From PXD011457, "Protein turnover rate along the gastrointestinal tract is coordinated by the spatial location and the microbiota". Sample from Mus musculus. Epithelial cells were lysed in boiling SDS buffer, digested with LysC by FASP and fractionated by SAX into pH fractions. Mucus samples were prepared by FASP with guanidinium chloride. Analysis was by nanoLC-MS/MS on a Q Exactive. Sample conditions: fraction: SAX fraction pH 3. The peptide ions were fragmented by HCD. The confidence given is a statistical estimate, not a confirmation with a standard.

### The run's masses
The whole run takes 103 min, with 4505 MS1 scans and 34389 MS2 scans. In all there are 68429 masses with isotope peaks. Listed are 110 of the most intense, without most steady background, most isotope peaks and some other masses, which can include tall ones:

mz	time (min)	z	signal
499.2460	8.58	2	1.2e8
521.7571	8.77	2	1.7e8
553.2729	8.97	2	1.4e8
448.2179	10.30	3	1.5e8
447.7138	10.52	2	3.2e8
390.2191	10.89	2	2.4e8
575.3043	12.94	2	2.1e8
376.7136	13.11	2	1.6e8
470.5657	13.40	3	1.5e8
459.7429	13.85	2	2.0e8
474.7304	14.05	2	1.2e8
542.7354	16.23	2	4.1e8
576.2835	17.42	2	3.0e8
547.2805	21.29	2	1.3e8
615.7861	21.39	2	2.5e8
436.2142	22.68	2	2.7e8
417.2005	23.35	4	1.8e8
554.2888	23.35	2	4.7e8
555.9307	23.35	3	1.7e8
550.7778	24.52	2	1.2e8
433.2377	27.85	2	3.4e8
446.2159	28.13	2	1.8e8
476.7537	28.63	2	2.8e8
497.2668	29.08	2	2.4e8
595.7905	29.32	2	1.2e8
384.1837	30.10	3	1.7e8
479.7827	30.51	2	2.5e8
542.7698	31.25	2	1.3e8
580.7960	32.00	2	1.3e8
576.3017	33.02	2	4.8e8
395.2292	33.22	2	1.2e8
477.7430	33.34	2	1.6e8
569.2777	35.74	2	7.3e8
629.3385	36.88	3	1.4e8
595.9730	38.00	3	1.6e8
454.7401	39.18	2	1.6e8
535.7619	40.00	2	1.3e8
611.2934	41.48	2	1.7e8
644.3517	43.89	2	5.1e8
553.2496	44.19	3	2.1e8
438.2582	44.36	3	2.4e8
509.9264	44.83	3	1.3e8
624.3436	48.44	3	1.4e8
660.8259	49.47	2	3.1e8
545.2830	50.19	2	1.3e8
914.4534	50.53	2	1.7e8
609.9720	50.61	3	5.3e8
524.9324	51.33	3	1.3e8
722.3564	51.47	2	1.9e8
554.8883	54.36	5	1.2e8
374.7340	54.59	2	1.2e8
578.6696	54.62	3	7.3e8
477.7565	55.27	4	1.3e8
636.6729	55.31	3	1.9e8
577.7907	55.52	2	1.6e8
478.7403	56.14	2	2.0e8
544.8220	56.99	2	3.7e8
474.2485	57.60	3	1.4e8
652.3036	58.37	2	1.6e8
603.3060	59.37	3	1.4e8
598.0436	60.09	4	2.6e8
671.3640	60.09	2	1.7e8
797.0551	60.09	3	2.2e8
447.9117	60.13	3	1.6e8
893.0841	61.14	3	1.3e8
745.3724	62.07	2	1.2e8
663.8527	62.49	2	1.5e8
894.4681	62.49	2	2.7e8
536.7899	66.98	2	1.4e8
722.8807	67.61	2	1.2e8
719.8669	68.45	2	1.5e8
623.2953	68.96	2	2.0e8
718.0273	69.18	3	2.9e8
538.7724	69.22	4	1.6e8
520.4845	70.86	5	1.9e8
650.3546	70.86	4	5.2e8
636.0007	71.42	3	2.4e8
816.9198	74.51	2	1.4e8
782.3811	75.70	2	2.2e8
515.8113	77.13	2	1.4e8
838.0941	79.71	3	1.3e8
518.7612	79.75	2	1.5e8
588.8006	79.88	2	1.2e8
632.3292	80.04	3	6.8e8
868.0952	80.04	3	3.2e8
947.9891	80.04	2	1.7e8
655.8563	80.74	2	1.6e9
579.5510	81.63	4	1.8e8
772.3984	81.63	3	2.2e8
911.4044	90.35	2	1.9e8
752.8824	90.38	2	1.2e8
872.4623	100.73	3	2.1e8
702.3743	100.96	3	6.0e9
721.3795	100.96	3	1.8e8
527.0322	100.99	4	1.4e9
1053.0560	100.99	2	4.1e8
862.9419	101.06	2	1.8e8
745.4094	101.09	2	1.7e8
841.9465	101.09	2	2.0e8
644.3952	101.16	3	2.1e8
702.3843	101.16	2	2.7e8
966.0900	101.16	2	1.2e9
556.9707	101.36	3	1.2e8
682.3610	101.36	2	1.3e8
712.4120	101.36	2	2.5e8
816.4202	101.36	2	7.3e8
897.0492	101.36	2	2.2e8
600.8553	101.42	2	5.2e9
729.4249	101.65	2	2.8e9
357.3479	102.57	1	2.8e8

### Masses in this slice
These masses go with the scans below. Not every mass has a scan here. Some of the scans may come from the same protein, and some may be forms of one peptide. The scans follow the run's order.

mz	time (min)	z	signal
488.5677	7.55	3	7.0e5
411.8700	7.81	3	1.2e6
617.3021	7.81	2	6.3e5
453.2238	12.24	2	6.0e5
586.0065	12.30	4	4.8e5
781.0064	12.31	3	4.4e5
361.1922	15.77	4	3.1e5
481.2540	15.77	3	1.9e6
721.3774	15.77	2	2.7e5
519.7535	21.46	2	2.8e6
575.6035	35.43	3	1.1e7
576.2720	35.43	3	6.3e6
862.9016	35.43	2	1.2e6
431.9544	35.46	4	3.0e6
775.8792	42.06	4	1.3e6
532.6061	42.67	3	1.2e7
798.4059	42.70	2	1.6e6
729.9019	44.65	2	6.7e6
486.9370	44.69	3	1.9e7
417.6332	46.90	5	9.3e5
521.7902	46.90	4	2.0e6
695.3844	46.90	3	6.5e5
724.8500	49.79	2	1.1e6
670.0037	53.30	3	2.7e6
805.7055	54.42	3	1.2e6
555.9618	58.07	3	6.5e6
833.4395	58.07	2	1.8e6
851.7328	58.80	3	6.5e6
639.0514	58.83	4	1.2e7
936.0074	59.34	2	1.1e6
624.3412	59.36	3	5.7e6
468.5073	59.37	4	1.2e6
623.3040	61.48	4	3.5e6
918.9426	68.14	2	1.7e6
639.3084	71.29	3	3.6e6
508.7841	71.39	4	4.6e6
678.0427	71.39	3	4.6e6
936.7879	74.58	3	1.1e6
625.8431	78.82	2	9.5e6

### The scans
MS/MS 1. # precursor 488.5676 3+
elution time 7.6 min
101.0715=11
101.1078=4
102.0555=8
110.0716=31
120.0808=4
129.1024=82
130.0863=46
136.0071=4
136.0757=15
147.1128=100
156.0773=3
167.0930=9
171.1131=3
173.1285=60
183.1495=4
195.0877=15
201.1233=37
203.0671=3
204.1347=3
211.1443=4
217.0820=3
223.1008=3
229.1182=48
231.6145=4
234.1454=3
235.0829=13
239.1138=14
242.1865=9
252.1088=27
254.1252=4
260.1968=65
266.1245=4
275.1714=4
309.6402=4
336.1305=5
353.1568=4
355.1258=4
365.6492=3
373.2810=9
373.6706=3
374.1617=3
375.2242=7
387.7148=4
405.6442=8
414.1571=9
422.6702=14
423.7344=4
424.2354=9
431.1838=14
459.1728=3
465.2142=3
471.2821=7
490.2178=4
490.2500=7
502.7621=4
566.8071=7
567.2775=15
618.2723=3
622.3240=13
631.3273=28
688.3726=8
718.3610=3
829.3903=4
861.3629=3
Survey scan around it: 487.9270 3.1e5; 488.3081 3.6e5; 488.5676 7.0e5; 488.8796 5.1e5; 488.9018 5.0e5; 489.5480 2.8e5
Assignment: NHTHQQDIDDLK
Estimated probability: 0.99
Annotation: 147.1128 -> y1; 129.1024 -> y1-H2O; 260.1968 -> y2; 229.1182 -> int. DI; 130.0863 -> y1-NH3; 201.1233 -> int. DI-CO; 110.0716 -> imm H; 252.1088 -> b2; 422.6702 -> b7-NH3^2+; 239.1138 -> int. HT; 431.1838 -> b7^2+; 235.0829 -> b2-NH3; 101.0715 -> imm Q; 242.1865 -> y2-H2O; 375.2242 -> y3; 490.2500 -> y4; 336.1305 -> b3-NH3; 490.2178 -> b4; 829.3903 -> y7-NH3; 353.1568 -> b3; 101.1078 -> imm K; 309.6402 -> b5^2+; 266.1245 -> int. HQ; 861.3629 -> b7; 459.1728 -> int. DIDD; 718.3610 -> y6; 373.6706 -> b6^2+; 618.2723 -> b5

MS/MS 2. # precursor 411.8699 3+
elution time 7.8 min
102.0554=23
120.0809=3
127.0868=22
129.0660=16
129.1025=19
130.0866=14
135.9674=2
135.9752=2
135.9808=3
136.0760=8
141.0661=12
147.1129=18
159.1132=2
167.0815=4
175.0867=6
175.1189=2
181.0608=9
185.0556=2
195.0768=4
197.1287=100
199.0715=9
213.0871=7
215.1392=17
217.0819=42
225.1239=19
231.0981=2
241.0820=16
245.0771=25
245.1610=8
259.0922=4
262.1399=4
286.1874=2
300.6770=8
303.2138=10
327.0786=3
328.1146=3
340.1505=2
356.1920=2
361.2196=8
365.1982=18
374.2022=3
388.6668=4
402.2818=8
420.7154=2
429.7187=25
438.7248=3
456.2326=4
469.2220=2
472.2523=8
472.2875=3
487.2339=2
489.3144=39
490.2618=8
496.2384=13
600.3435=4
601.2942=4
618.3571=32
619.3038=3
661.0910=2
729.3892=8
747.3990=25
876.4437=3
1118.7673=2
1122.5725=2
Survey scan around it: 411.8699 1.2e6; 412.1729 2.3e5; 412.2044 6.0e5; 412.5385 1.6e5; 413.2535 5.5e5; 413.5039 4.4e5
Assignment: ELDEEESVRK
Estimated probability: 0.99
Annotation: 217.0819 -> int. ES; 489.3144 -> y4; 618.3571 -> y5; 245.0771 -> int. DE; 429.7187 -> y7-H2O^2+; 747.3990 -> y6; 102.0554 -> a1; 225.1239 -> b2-H2O; 129.1025 -> y1-H2O; 365.1982 -> y6-H2O^2+; 147.1129 -> y1; 215.1392 -> a2; 241.0820 -> int. EE-H2O; 130.0866 -> y1-NH3; 496.2384 -> y8^2+; 303.2138 -> y2; 199.0715 -> int. ES-H2O; 729.3892 -> y6-H2O; 300.6770 -> y5-H2O^2+; 245.1610 -> y4^2+; 402.2818 -> y3; 472.2523 -> int. ESVR; 600.3435 -> y5-H2O; 259.0922 -> int. EE; 438.7248 -> y7^2+; 374.2022 -> y6^2+; 876.4437 -> y7; 472.2875 -> y4-NH3; 286.1874 -> y2-NH3; 340.1505 -> b3-H2O; 231.0981 -> int. EE-CO; 487.2339 -> y8-H2O^2+

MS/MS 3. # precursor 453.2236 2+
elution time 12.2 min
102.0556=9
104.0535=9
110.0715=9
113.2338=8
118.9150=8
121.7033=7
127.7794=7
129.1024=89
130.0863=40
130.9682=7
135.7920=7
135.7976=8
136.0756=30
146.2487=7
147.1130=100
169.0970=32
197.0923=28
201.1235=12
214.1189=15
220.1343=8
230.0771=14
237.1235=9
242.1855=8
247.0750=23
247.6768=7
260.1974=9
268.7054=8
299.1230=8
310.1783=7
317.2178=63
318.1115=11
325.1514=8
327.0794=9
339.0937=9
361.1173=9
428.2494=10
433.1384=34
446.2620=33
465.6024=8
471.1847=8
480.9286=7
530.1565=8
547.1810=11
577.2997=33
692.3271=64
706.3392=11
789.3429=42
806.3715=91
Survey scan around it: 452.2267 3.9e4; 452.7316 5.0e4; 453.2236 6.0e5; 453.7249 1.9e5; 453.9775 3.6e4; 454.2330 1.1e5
Assignment: VNDMEGIK
Estimated probability: 0.99
Annotation: 147.1130 -> y1; 806.3715 -> y7; 129.1024 -> y1-H2O; 692.3271 -> y6; 317.2178 -> y3; 789.3429 -> y7-NH3; 130.0863 -> y1-NH3; 433.1384 -> int. DMEG; 577.2997 -> y5; 446.2620 -> y4; 197.0923 -> b2-NH3; 247.0750 -> int. DM; 214.1189 -> b2; 230.0771 -> int. ND; 318.1115 -> int. MEG; 428.2494 -> y4-H2O; 260.1974 -> y2; 361.1173 -> int. NDM; 102.0556 -> imm E; 104.0535 -> imm M; 242.1855 -> y2-H2O

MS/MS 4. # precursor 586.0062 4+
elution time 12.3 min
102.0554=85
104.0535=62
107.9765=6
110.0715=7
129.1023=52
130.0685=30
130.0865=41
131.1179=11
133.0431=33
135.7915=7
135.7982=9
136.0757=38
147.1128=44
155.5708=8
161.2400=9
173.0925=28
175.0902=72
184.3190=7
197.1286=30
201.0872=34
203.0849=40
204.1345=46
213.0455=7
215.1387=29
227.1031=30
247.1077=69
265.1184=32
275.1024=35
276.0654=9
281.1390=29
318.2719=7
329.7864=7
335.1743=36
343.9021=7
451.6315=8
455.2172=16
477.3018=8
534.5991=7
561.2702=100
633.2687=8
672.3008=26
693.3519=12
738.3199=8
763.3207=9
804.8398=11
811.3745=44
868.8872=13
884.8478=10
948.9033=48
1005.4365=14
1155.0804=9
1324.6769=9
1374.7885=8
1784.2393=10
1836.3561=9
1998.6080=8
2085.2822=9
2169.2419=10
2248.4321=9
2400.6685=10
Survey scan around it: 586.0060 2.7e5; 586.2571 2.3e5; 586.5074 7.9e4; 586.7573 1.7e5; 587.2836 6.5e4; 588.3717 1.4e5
Assignment: MAELC[Carbamidomethyl]DSPREQDSESRTSDK
Estimated probability: 0.90
Annotation: 102.0554 -> imm E; 175.0902 -> y3^2+; 104.0535 -> imm M; 129.1023 -> y1-H2O; 948.9033 -> y16^2+; 811.3745 -> y14^2+; 147.1128 -> y1; 130.0865 -> y1-NH3; 203.0849 -> b2; 133.0431 -> imm C(cam); 455.2172 -> y8^2+; 1005.4365 -> y17^2+; 868.8872 -> y15^2+; 693.3519 -> y6

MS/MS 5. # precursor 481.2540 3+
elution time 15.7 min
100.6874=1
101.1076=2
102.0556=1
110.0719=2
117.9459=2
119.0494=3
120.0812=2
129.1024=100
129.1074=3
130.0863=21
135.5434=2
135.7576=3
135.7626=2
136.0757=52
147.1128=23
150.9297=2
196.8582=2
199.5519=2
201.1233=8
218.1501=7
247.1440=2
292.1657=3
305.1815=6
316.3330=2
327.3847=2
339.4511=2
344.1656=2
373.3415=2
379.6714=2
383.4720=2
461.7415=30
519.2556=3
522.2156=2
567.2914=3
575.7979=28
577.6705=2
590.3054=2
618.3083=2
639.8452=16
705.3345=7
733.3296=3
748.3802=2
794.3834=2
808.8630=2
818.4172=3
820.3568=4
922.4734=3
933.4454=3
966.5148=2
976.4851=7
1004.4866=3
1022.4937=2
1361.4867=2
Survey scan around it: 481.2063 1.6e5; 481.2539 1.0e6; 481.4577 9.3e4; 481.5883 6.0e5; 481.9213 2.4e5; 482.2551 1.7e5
Assignment: YKLDC[Carbamidomethyl]RTSLSAK
Estimated probability: 0.99
Annotation: 129.1024 -> y1-H2O; 136.0757 -> imm Y; 461.7415 -> y8^2+; 575.7979 -> y10^2+; 147.1128 -> y1; 130.0863 -> y1-NH3; 639.8452 -> y11^2+; 201.1233 -> y2-NH3; 218.1501 -> y2; 305.1815 -> y3; 292.1657 -> b2; 519.2556 -> y9^2+; 922.4734 -> y8; 101.1076 -> imm K

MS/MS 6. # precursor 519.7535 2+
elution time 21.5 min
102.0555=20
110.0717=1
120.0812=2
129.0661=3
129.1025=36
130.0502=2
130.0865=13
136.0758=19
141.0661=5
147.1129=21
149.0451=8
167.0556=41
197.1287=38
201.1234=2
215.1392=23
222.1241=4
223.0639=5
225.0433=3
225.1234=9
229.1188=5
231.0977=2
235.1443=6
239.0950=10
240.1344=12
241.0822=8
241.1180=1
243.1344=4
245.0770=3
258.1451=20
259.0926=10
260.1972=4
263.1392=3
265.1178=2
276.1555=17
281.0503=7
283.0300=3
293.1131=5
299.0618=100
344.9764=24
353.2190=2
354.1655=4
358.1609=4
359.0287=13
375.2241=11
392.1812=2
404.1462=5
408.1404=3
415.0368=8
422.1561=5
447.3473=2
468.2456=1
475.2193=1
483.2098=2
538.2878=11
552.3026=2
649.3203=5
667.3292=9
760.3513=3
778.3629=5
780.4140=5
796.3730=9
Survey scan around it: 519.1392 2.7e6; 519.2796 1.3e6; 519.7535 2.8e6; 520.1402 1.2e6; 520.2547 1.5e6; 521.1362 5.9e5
Assignment: ELEEYVEK
Estimated probability: 0.99
Annotation: 129.1025 -> y1-H2O; 215.1392 -> a2; 147.1129 -> y1; 258.1451 -> y2-H2O; 102.0555 -> a1; 136.0758 -> imm Y; 276.1555 -> y2; 130.0865 -> y1-NH3; 538.2878 -> y4; 375.2241 -> y3; 667.3292 -> y5; 796.3730 -> y6; 225.1234 -> b2-H2O; 649.3203 -> y5-H2O; 778.3629 -> y6-H2O; 422.1561 -> int. EEY; 404.1462 -> int. EEY-H2O; 354.1655 -> b3-H2O; 243.1344 -> b2; 392.1812 -> int. EYV; 483.2098 -> b4-H2O

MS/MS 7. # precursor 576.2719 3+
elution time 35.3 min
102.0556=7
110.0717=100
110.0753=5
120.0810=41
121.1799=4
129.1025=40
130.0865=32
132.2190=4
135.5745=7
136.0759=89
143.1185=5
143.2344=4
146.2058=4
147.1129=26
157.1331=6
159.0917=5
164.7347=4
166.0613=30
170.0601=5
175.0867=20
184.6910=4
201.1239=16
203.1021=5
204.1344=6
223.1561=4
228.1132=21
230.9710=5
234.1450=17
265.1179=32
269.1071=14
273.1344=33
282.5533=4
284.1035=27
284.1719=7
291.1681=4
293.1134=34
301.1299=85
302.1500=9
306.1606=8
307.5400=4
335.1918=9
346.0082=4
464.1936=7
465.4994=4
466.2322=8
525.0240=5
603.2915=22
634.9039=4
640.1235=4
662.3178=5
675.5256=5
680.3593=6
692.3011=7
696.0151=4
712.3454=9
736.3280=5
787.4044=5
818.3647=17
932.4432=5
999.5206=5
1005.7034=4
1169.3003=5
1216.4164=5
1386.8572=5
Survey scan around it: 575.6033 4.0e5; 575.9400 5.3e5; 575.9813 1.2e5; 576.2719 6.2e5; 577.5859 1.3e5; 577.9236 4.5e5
Assignment: YHYEVTDTLHMTSK as its M+2 isotope
Estimated probability: 0.99
Annotation: 110.0717 -> imm H; 136.0759 -> imm Y; 301.1299 -> b2; 129.1025 -> y1-H2O; 293.1134 -> int. YE; 273.1344 -> a2; 130.0865 -> y1-NH3; 265.1179 -> int. YE-CO; 147.1129 -> y1; 603.2915 -> y5; 234.1450 -> y2; 201.1239 -> int. VT; 269.1071 -> int. HM; 335.1918 -> y3; 302.1500 -> y5^2+; 466.2322 -> y4; 464.1936 -> b3; 692.3011 -> b5; 102.0556 -> imm E; 932.4432 -> y8

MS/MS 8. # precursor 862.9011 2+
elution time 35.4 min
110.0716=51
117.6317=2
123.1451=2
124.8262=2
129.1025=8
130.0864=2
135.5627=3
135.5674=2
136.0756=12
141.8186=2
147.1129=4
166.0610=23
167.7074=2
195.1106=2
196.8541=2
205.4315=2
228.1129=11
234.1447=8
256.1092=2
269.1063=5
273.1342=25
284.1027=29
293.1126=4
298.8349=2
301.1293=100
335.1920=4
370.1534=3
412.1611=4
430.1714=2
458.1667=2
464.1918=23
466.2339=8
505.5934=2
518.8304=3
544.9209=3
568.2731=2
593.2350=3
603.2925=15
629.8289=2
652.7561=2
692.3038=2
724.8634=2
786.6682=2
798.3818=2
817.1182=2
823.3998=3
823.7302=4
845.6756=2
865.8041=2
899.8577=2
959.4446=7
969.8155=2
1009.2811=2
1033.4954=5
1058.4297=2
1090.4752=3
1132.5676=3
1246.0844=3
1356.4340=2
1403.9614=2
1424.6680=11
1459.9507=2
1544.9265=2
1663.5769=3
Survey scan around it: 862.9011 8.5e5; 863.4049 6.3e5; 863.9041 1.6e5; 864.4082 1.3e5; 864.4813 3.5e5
Assignment: YHYEVTDTLHMTSK
Estimated probability: 0.99
Annotation: 301.1293 -> b2; 110.0716 -> imm H; 273.1342 -> a2; 464.1918 -> b3; 603.2925 -> y5; 136.0756 -> imm Y; 1424.6680 -> y12; 234.1447 -> y2; 129.1025 -> y1-H2O; 466.2339 -> y4; 269.1063 -> int. HM; 1033.4954 -> y9; 293.1126 -> int. YE; 412.1611 -> int. HYE-H2O; 335.1920 -> y3; 147.1129 -> y1; 1132.5676 -> y10; 593.2350 -> b4; 370.1534 -> int. HMT; 430.1714 -> int. HYE; 692.3038 -> b5; 130.0864 -> y1-NH3

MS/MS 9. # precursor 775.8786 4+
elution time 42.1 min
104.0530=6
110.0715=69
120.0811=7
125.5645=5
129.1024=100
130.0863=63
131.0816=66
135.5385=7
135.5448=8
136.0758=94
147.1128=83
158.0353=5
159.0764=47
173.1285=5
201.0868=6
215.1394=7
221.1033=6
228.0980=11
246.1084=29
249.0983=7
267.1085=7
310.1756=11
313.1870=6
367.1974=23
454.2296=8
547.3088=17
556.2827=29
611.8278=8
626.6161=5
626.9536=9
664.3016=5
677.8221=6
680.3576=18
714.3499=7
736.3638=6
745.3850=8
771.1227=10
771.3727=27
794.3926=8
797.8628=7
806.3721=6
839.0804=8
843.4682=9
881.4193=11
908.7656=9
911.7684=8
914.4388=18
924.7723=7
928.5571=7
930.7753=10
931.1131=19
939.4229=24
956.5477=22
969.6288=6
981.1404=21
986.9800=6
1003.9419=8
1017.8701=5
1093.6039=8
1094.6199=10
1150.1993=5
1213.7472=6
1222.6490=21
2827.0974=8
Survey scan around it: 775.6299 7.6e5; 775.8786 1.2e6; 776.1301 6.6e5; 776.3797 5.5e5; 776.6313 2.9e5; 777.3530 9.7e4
Assignment: SASLVTRQIHEHEQENELREQMSGYK as its M+1 isotope
Estimated probability: 0.99
Annotation: 129.1024 -> y1-H2O; 136.0758 -> imm Y; 147.1128 -> y1; 110.0715 -> imm H; 131.0816 -> a2; 130.0863 -> y1-NH3; 159.0764 -> b2; 246.1084 -> b3; 556.2827 -> y9^2+; 771.3727 -> precursor-NH3^4+; 939.4229 -> y15^2+; 367.1974 -> y3; 956.5477 -> b9; 1222.6490 -> b11; 981.1404 -> y24^3+; 931.1131 -> b24^3+ 13C; 680.3576 -> b12^2+; 914.4388 -> y22^3+; 547.3088 -> b10^2+; 228.0980 -> b3-H2O; 881.4193 -> y21^3+; 310.1756 -> y2; 771.1227 -> precursor-H2O^4+; 930.7753 -> b24^3+; 626.9536 -> y15^3+ 13C; 843.4682 -> b8; 911.7684 -> b23^3+; 454.2296 -> y4; 839.0804 -> b21^3+; 611.8278 -> b11^2+; 1003.9419 -> y16^2+; 1093.6039 -> b10; 267.1085 -> int. HE; 249.0983 -> int. HE-H2O; 928.5571 -> a9; 797.8628 -> y13-NH3^2+; 714.3499 -> y23^4+; 677.8221 -> y11^2+; 806.3721 -> y13^2+; 736.3638 -> b13-NH3^2+; 104.0530 -> imm M; 626.6161 -> y15^3+

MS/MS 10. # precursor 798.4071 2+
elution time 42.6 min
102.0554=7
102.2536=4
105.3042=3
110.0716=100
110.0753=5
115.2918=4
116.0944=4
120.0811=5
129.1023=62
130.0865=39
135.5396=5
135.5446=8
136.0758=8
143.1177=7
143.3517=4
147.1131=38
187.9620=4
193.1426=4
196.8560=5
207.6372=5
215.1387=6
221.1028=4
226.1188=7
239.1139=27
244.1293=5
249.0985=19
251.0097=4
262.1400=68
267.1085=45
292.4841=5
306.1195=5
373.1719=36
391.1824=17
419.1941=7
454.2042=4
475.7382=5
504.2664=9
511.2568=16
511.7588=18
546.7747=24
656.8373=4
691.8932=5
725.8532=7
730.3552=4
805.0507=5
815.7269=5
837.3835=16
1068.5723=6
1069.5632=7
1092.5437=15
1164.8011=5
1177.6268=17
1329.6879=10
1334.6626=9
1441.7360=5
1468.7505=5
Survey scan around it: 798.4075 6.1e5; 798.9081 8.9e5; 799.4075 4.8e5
Assignment: HEGLERDLAALEDK
Estimated probability: 0.99
Annotation: 110.0716 -> imm H; 262.1400 -> y2; 129.1023 -> y1-H2O; 267.1085 -> b2; 130.0865 -> y1-NH3; 147.1131 -> y1; 373.1719 -> y3-H2O; 239.1139 -> a2; 546.7747 -> b10^2+; 249.0985 -> b2-H2O; 511.7588 -> b9^2+ 13C; 391.1824 -> y3; 511.2568 -> b9^2+; 837.3835 -> b7; 1092.5437 -> b10; 1334.6626 -> b12; 504.2664 -> y4; 102.0554 -> imm E; 419.1941 -> b7^2+; 306.1195 -> b3-H2O; 244.1293 -> y2-H2O; 475.7382 -> b8^2+; 656.8373 -> y12-NH3^2+

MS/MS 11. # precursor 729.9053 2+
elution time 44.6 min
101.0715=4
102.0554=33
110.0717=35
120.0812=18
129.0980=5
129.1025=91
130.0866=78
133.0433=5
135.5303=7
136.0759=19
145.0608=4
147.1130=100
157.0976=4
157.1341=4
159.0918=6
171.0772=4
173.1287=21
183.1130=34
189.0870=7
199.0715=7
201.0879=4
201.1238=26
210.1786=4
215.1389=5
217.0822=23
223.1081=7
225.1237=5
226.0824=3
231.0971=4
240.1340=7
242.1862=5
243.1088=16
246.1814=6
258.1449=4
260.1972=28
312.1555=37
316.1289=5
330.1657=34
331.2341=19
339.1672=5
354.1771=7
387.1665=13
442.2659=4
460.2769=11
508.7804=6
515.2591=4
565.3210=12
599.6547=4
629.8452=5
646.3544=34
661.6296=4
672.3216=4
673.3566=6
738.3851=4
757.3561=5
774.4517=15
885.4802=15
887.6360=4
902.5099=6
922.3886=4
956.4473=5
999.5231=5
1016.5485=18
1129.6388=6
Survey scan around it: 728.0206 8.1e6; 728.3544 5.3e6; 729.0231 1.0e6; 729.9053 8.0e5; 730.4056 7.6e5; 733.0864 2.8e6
Assignment: LSELNQKWEALK
Estimated probability: 0.99
Annotation: 147.1130 -> y1; 129.1025 -> y1-H2O; 130.0866 -> y1-NH3; 312.1555 -> b3-H2O; 183.1130 -> b2-H2O; 330.1657 -> b3; 646.3544 -> y5; 102.0554 -> imm E; 260.1972 -> y2; 201.1238 -> b2; 217.0822 -> int. SE; 173.1287 -> a2; 331.2341 -> y3; 1016.5485 -> y8; 243.1088 -> int. NQ; 885.4802 -> y7-NH3; 774.4517 -> y6; 387.1665 -> int. WEA; 565.3210 -> y9^2+; 460.2769 -> y4; 199.0715 -> int. SE-H2O; 189.0870 -> int. SE-CO; 159.0918 -> imm W; 1129.6388 -> y9; 902.5099 -> y7; 673.3566 -> y11^2+; 508.7804 -> y8^2+; 629.8452 -> y10^2+; 242.1862 -> y2-H2O; 316.1289 -> int. WE; 999.5231 -> b8; 101.0715 -> imm Q; 201.0879 -> int. EA; 515.2591 -> int. KWEA; 442.2659 -> y4-H2O

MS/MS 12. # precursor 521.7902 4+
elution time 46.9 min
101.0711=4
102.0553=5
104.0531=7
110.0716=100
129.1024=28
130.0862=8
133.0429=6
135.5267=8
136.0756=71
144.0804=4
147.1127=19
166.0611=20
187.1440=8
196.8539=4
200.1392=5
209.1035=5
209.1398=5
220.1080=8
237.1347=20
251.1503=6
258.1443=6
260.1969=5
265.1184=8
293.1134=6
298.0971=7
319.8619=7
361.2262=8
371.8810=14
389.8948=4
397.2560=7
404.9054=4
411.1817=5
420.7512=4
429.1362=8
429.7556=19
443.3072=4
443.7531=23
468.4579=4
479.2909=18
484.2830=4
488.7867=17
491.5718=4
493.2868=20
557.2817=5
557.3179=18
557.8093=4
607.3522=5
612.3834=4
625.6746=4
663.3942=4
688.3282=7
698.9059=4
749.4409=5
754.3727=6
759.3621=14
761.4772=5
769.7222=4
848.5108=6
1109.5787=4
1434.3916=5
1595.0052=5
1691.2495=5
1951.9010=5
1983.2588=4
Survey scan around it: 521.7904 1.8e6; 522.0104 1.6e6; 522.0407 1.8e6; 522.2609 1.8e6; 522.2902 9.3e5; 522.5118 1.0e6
Assignment: VHALRLASHLNLAMC[Carbamidomethyl]HLK
Estimated probability: 0.99
Annotation: 110.0716 -> imm H; 129.1024 -> y1-H2O; 493.2868 -> b9^2+; 237.1347 -> b2; 147.1127 -> y1; 759.3621 -> y6; 130.0862 -> y1-NH3; 429.1362 -> int. MC[Carbamidomethyl]H; 397.2560 -> y3; 104.0531 -> imm M; 688.3282 -> y5; 133.0429 -> imm C(cam); 848.5108 -> b8; 260.1969 -> y2; 761.4772 -> b7; 209.1398 -> a2; 557.2817 -> y4; 411.1817 -> int. C[Carbamidomethyl]HL; 698.9059 -> b13^2+; 484.2830 -> b9-H2O^2+; 404.9054 -> b11^3+; 663.3942 -> b12^2+

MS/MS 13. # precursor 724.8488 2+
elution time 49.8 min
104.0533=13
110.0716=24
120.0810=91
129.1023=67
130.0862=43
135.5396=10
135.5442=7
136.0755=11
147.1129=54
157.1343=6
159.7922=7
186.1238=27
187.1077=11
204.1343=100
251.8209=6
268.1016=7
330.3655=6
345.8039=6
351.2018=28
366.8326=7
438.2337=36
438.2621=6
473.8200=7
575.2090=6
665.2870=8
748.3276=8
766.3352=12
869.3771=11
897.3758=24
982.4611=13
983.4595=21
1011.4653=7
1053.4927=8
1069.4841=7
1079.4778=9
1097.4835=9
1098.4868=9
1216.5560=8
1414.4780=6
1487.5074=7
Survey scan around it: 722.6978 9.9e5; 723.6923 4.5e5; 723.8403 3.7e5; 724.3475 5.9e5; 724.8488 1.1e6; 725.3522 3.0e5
Assignment: ERSYETMLSFGK as its M+1 isotope
Estimated probability: 0.99
Annotation: 204.1343 -> y2; 120.0810 -> imm F; 129.1023 -> y1-H2O; 147.1129 -> y1; 130.0862 -> y1-NH3; 438.2337 -> y4; 351.2018 -> y3; 186.1238 -> y2-H2O; 897.3758 -> b7; 104.0533 -> imm M; 766.3352 -> b6; 187.1077 -> y2-NH3; 136.0755 -> imm Y; 869.3771 -> a7; 1098.4868 -> b9 13C; 1079.4778 -> b9-H2O; 1097.4835 -> b9; 665.2870 -> b5; 748.3276 -> b6-H2O

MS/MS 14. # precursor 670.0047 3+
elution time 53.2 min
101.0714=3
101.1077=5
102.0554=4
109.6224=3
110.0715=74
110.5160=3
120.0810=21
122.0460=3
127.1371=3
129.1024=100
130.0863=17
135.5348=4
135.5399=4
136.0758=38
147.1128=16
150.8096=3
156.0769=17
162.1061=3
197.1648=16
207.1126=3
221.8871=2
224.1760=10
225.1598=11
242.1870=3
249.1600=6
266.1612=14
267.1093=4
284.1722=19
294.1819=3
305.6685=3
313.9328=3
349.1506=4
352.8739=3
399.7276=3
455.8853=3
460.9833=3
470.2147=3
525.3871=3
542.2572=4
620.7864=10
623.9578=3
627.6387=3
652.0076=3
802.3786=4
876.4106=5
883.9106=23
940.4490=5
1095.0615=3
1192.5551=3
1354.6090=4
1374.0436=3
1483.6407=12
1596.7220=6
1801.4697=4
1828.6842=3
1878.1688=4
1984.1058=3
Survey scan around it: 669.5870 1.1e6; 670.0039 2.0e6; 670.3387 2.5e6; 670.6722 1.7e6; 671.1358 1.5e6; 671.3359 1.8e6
Assignment: KLYANMFERLAEEEHK
Estimated probability: 0.90
Annotation: 129.1024 -> y1-H2O; 110.0715 -> imm H; 136.0758 -> imm Y; 883.9106 -> y14^2+; 120.0810 -> imm F; 284.1722 -> y2; 130.0863 -> y1-NH3; 147.1128 -> y1; 266.1612 -> y2-H2O; 225.1598 -> b2-NH3; 224.1760 -> b2-H2O; 101.1077 -> a1; 940.4490 -> y15^2+; 542.2572 -> y4; 102.0554 -> imm E; 349.1506 -> int. YAN; 267.1093 -> int. EH; 802.3786 -> y13^2+; 207.1126 -> y3^2+; 242.1870 -> b2

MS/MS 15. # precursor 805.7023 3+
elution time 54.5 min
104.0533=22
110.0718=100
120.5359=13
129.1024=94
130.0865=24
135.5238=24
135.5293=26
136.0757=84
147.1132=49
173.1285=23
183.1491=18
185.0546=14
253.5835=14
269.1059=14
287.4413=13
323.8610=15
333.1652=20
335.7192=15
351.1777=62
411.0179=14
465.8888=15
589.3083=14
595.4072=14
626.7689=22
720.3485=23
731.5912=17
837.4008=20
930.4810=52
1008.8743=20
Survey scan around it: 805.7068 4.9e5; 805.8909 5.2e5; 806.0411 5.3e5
Assignment: NVHVNC[Carbamidomethyl]LDEN[Deamidated]GMTPLMHAAYK
Estimated probability: 0.85
Annotation: 110.0718 -> imm H; 129.1024 -> y1-H2O; 136.0757 -> imm Y; 351.1777 -> b3; 930.4810 -> y8; 147.1132 -> y1; 130.0865 -> y1-NH3; 720.3485 -> y6; 104.0533 -> imm M; 333.1652 -> b3-H2O; 837.4008 -> b7; 269.1059 -> int. MH; 589.3083 -> y5

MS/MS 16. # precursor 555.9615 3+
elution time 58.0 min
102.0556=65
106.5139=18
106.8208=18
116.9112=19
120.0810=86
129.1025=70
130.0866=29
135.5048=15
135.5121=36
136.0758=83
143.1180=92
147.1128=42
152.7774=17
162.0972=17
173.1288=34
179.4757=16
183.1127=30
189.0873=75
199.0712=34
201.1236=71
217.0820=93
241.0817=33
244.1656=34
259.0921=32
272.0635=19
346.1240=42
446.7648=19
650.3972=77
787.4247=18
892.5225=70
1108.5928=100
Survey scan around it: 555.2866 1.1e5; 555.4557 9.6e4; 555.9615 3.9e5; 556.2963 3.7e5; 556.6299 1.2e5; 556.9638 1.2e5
Assignment: LSEEVSELELRSFK
Estimated probability: 0.90
Annotation: 1108.5928 -> y9; 120.0810 -> imm F; 650.3972 -> y5; 201.1236 -> b2; 129.1025 -> y1-H2O; 892.5225 -> y7; 102.0556 -> imm E; 147.1128 -> y1; 346.1240 -> int. SEE; 173.1288 -> a2; 183.1127 -> b2-H2O; 130.0866 -> y1-NH3; 446.7648 -> y7^2+

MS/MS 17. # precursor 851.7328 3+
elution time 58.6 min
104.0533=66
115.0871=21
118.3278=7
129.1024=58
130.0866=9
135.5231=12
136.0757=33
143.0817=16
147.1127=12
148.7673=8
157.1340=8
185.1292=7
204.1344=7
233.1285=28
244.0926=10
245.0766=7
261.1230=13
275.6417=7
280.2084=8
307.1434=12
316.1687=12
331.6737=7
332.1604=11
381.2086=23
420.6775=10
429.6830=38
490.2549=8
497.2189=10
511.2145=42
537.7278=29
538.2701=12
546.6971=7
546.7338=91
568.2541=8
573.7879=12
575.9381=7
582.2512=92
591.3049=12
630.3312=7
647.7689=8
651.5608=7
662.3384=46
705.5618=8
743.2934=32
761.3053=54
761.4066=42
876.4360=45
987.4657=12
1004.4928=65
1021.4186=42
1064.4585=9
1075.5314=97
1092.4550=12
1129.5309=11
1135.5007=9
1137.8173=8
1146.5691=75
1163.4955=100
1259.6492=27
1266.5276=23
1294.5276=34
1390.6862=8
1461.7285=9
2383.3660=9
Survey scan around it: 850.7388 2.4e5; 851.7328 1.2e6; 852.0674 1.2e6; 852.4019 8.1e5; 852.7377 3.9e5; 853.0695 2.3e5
Assignment: ADRDESSPYAAMLAAQDVAQRC[Carbamidomethyl]K
Estimated probability: 0.99
Annotation: 1163.4955 -> b11; 1075.5314 -> y9; 582.2512 -> b11^2+; 546.7338 -> b10^2+; 1146.5691 -> y10; 104.0533 -> imm M; 1004.4928 -> y8; 129.1024 -> y1-H2O; 761.3053 -> b7; 662.3384 -> y5; 876.4360 -> y7; 761.4066 -> y6; 511.2145 -> b9^2+; 1021.4186 -> b9; 429.6830 -> b8^2+; 1294.5276 -> b12; 136.0757 -> imm Y; 743.2934 -> b7-H2O; 537.7278 -> b10-H2O^2+; 233.1285 -> int. PY-CO; 1259.6492 -> y11; 381.2086 -> y6^2+; 115.0871 -> int. AA-CO; 143.0817 -> int. AA; 261.1230 -> int. PY; 538.2701 -> y9^2+; 147.1127 -> y1; 573.7879 -> y10^2+; 591.3049 -> y4; 307.1434 -> y2; 316.1687 -> int. AML; 987.4657 -> y8-NH3; 1092.4550 -> b10; 1129.5309 -> y10-NH3; 332.1604 -> int. PYA; 244.0926 -> int. QD; 420.6775 -> b8-H2O^2+; 1461.7285 -> y13; 1064.4585 -> a10; 1135.5007 -> a11; 130.0866 -> y1-NH3; 1390.6862 -> y12; 157.1340 -> int. LA-CO; 647.7689 -> b12^2+; 185.1292 -> int. LA; 630.3312 -> y11^2+; 331.6737 -> y5^2+; 245.0766 -> int. DE

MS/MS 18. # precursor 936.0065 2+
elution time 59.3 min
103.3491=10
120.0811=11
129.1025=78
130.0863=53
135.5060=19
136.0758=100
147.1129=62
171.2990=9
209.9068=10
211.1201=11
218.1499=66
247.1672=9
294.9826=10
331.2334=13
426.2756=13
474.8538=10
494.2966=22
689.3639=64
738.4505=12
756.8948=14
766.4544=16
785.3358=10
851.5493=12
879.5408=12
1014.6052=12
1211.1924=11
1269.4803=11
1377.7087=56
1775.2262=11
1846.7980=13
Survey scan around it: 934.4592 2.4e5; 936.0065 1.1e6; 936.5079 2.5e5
Assignment: ARKPLEALYGYDYLAK
Estimated probability: 0.90
Annotation: 136.0758 -> imm Y; 129.1025 -> y1-H2O; 218.1499 -> y2; 689.3639 -> b12^2+; 147.1129 -> y1; 1377.7087 -> b12; 130.0863 -> y1-NH3; 494.2966 -> y4; 766.4544 -> b7; 331.2334 -> y3; 851.5493 -> a8; 879.5408 -> b8; 211.1201 -> b2-NH3

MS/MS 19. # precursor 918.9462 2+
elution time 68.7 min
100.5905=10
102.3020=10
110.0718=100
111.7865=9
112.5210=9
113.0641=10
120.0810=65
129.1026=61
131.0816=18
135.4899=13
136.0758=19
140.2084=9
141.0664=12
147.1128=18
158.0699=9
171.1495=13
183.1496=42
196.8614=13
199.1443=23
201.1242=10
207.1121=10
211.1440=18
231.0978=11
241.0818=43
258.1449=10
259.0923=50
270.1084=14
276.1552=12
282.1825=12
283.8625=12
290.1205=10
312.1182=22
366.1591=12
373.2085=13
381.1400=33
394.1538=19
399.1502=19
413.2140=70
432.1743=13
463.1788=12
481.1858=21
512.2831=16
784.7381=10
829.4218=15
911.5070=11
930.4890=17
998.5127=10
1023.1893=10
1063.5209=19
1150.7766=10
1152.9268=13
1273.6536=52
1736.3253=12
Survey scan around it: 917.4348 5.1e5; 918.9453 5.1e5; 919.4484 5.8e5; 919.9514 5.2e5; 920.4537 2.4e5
Assignment: EEASFPIAYSMVVHEK
Estimated probability: 0.99
Annotation: 110.0718 -> imm H; 413.2140 -> y3; 120.0810 -> imm F; 129.1026 -> y1-H2O; 1273.6536 -> y11; 259.0923 -> b2; 241.0818 -> b2-H2O; 183.1496 -> int. PI-CO; 199.1443 -> int. VV; 312.1182 -> b3-H2O; 136.0758 -> imm Y; 1063.5209 -> y9; 399.1502 -> b4-H2O; 211.1440 -> int. PI; 147.1128 -> y1; 512.2831 -> y4; 829.4218 -> y7; 171.1495 -> int. VV-CO; 282.1825 -> int. PIA; 276.1552 -> y2; 231.0978 -> a2; 258.1449 -> y2-H2O

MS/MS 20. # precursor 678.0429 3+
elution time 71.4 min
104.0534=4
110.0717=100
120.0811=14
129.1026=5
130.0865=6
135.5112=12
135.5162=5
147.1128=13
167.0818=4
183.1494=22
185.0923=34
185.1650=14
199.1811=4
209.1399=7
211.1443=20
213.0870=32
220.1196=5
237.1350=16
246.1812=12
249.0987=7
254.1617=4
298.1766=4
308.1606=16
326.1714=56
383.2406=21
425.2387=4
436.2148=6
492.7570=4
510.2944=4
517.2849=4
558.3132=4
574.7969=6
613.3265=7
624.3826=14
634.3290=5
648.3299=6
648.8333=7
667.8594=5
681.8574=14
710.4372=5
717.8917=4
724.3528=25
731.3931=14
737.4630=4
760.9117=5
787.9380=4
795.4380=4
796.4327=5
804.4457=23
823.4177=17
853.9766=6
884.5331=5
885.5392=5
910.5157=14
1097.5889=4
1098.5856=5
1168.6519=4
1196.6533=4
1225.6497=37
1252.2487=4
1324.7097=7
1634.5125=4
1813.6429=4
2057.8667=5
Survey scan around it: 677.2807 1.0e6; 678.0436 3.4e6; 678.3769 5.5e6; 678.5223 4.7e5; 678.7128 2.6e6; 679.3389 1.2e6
Assignment: DPLVPRFHADFLLQHVK
Estimated probability: 0.99
Annotation: 110.0717 -> imm H; 326.1714 -> b3; 185.0923 -> a2; 213.0870 -> b2; 724.3528 -> int. PRFHAD; 804.4457 -> y13^2+; 183.1494 -> int. PL-CO; 383.2406 -> y3; 211.1443 -> int. PL; 308.1606 -> b3-H2O; 237.1350 -> int. HV; 910.5157 -> y15^2+; 120.0811 -> imm F; 624.3826 -> y5; 147.1128 -> y1; 246.1812 -> y2; 648.8333 -> b11^2+ 13C; 209.1399 -> int. HV-CO; 853.9766 -> y14^2+; 574.7969 -> b10^2+; 130.0865 -> y1-NH3; 648.3299 -> b11^2+; 129.1026 -> y1-H2O; 710.4372 -> int. PLVPRF; 885.5392 -> y7 13C; 884.5331 -> y7; 517.2849 -> b9^2+; 298.1766 -> a3; 254.1617 -> int. PR; 795.4380 -> y13-H2O^2+; 425.2387 -> b4; 737.4630 -> y6

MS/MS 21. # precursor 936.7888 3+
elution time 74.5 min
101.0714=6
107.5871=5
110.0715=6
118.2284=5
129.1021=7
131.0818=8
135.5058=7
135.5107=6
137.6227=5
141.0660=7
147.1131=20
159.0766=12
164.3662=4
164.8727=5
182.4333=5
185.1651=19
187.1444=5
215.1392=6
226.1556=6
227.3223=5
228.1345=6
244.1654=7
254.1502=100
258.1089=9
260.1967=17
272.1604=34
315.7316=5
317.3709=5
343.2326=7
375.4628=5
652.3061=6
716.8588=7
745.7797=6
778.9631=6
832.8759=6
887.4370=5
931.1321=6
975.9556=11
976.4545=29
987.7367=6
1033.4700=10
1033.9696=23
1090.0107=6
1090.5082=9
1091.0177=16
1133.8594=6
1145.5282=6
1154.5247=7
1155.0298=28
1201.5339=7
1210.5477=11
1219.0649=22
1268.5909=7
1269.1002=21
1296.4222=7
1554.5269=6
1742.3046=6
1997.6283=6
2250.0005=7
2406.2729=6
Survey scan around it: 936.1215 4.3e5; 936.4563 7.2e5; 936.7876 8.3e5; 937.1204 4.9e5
Assignment: GTLVQELDFENEGRNAERC[Carbamidomethyl]AQ[Deamidated]ELK as its M+1 isotope
Estimated probability: 0.40
Competing matches: GTLVQELDFENEGRN[Deamidated]AERC[Carbamidomethyl]AQELK as its M+1 isotope, 0.35; GTLVQELDFEN[Deamidated]EGRNAERC[Carbamidomethyl]AQELK as its M+1 isotope, 0.05; GTLVQELDFENEGRNAERC[Carbamidomethyl]AQELK as its M+2 isotope, 0.05
Annotation for the leading candidate: 254.1502 -> b3-H2O; 272.1604 -> b3; 976.4545 -> y16^2+; 1155.0298 -> y19^2+; 1033.9696 -> y17^2+; 1219.0649 -> y20^2+; 1269.1002 -> y21^2+ 13C; 147.1131 -> y1; 260.1967 -> y2; 1091.0177 -> y18^2+ 13C; 159.0766 -> b2; 1210.5477 -> y20-NH3^2+; 1090.5082 -> y18^2+; 258.1089 -> int. QE; 131.0818 -> a2; 141.0660 -> b2-H2O; 244.1654 -> a3; 1201.5339 -> b21-NH3^2+; 1268.5909 -> y21^2+; 129.1021 -> y1-H2O; 716.8588 -> y12^2+; 215.1392 -> int. TL; 1145.5282 -> b20^2+; 101.0714 -> imm Q; 228.1345 -> int. VQ; 187.1444 -> int. TL-CO; 887.4370 -> b16^2+

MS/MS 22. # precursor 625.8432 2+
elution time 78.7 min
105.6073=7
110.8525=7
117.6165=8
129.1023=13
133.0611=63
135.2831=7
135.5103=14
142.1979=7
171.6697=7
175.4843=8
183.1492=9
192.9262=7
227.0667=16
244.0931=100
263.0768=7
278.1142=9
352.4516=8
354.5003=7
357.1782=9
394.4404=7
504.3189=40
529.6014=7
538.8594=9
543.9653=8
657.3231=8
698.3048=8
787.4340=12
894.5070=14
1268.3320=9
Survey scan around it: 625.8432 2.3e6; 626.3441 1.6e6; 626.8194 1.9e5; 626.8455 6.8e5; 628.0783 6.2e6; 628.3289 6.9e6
Assignment: DQLLYNPLFK
Estimated probability: 0.90
Annotation: 244.0931 -> b2; 504.3189 -> y4; 227.0667 -> b2-NH3; 894.5070 -> y7; 129.1023 -> y1-H2O; 357.1782 -> b3; 278.1142 -> int. YN

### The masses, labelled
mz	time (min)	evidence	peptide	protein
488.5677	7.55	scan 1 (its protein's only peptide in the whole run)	NHTHQQDIDDLK	Max (rests on one peptide)
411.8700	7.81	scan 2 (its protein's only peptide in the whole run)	ELDEEESVRK	Kifbp (rests on one peptide)
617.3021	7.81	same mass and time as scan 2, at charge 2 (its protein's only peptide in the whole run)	ELDEEESVRK	Kifbp (rests on one peptide)
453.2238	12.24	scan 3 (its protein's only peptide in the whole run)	VNDMEGIK	Adck5 (rests on one peptide)
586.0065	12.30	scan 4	MAELC[Carbamidomethyl]DSPREQDSESRTSDK	Casp8
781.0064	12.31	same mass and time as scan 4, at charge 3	MAELC[Carbamidomethyl]DSPREQDSESRTSDK	Casp8
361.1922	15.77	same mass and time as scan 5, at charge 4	YKLDC[Carbamidomethyl]RTSLSAK	Vdac3
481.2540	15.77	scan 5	YKLDC[Carbamidomethyl]RTSLSAK	Vdac3
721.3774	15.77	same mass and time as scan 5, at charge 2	YKLDC[Carbamidomethyl]RTSLSAK	Vdac3
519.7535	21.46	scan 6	ELEEYVEK	Cpsf2
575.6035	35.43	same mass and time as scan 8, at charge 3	YHYEVTDTLHMTSK	Gcnt3
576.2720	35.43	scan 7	YHYEVTDTLHMTSK as its M+2 isotope	Gcnt3
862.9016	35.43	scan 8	YHYEVTDTLHMTSK	Gcnt3
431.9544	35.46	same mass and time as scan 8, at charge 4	YHYEVTDTLHMTSK	Gcnt3
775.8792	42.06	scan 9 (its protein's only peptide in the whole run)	SASLVTRQIHEHEQENELREQMSGYK as its M+1 isotope	Taok3 (rests on one peptide)
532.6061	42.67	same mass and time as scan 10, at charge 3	HEGLERDLAALEDK	Sptan1
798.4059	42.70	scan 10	HEGLERDLAALEDK	Sptan1
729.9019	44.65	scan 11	LSELNQKWEALK	Sptan1
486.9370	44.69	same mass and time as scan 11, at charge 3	LSELNQKWEALK	Sptan1
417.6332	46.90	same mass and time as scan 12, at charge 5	VHALRLASHLNLAMC[Carbamidomethyl]HLK	Fkbp4
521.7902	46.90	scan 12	VHALRLASHLNLAMC[Carbamidomethyl]HLK	Fkbp4
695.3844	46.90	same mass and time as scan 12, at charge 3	VHALRLASHLNLAMC[Carbamidomethyl]HLK	Fkbp4
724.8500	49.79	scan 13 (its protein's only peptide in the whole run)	ERSYETMLSFGK as its M+1 isotope	Reep4 (rests on one peptide)
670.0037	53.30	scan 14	KLYANMFERLAEEEHK	Fkbp4
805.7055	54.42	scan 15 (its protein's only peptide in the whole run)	NVHVNC[Carbamidomethyl]LDEN[Deamidated]GMTPLMHAAYK	Ankmy2 (rests on one peptide)
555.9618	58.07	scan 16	LSEEVSELELRSFK	Casp8
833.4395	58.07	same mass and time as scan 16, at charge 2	LSEEVSELELRSFK	Casp8
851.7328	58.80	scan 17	ADRDESSPYAAMLAAQDVAQRC[Carbamidomethyl]K	Rps14
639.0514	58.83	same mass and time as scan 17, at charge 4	ADRDESSPYAAMLAAQDVAQRC[Carbamidomethyl]K	Rps14
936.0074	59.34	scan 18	ARKPLEALYGYDYLAK	Bphl
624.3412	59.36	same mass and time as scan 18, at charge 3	ARKPLEALYGYDYLAK	Bphl
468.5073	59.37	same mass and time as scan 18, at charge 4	ARKPLEALYGYDYLAK	Bphl
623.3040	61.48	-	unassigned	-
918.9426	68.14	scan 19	EEASFPIAYSMVVHEK	Gcnt3
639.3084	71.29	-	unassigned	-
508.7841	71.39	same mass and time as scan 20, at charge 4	DPLVPRFHADFLLQHVK	Bphl
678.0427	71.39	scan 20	DPLVPRFHADFLLQHVK	Bphl
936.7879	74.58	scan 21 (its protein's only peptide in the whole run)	GTLVQELDFENEGRNAERC[Carbamidomethyl]AQ[Deamidated]ELK as its M+1 isotope (uncertain)	Adck5 (rests on one peptide)
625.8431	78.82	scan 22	DQLLYNPLFK	Galnt3

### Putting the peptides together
- Scans 3 and 21: 2 peptides of Uncharacterized aarF domain-containing protein kinase 5 (Adck5, Q80V03). These scans cover residues 270-293 and 323-330 of its 582 residues.
- Scans 4 and 16: 2 peptides of Caspase-8 (Casp8, O89110). These scans cover residues 108-121 and 207-226 of its 480 residues.
- Scans 7, 8 and 19: 2 peptides of Beta-1,3-galactosyl-O-glycosyl-glycoprotein beta-1,6-N-acetylglucosaminyltransferase 3 (Gcnt3, Q5JCT0). These scans cover residues 127-142 and 267-280 of its 437 residues.
- Scans 10 and 11: 2 peptides of Spectrin alpha chain, non-erythrocytic 1 (Sptan1, P16546). These scans cover residues 297-310 and 865-876 of its 2472 residues.
- Scans 12 and 14: 2 peptides of Peptidyl-prolyl cis-trans isomerase FKBP4 (Fkbp4, P30416). These scans cover residues 314-331 and 409-424 of its 458 residues.
- Scans 18 and 20: 2 peptides of Serine hydrolase BPHL (Bphl, Q8R164). These scans cover residues 189-204 and 244-260 of its 291 residues.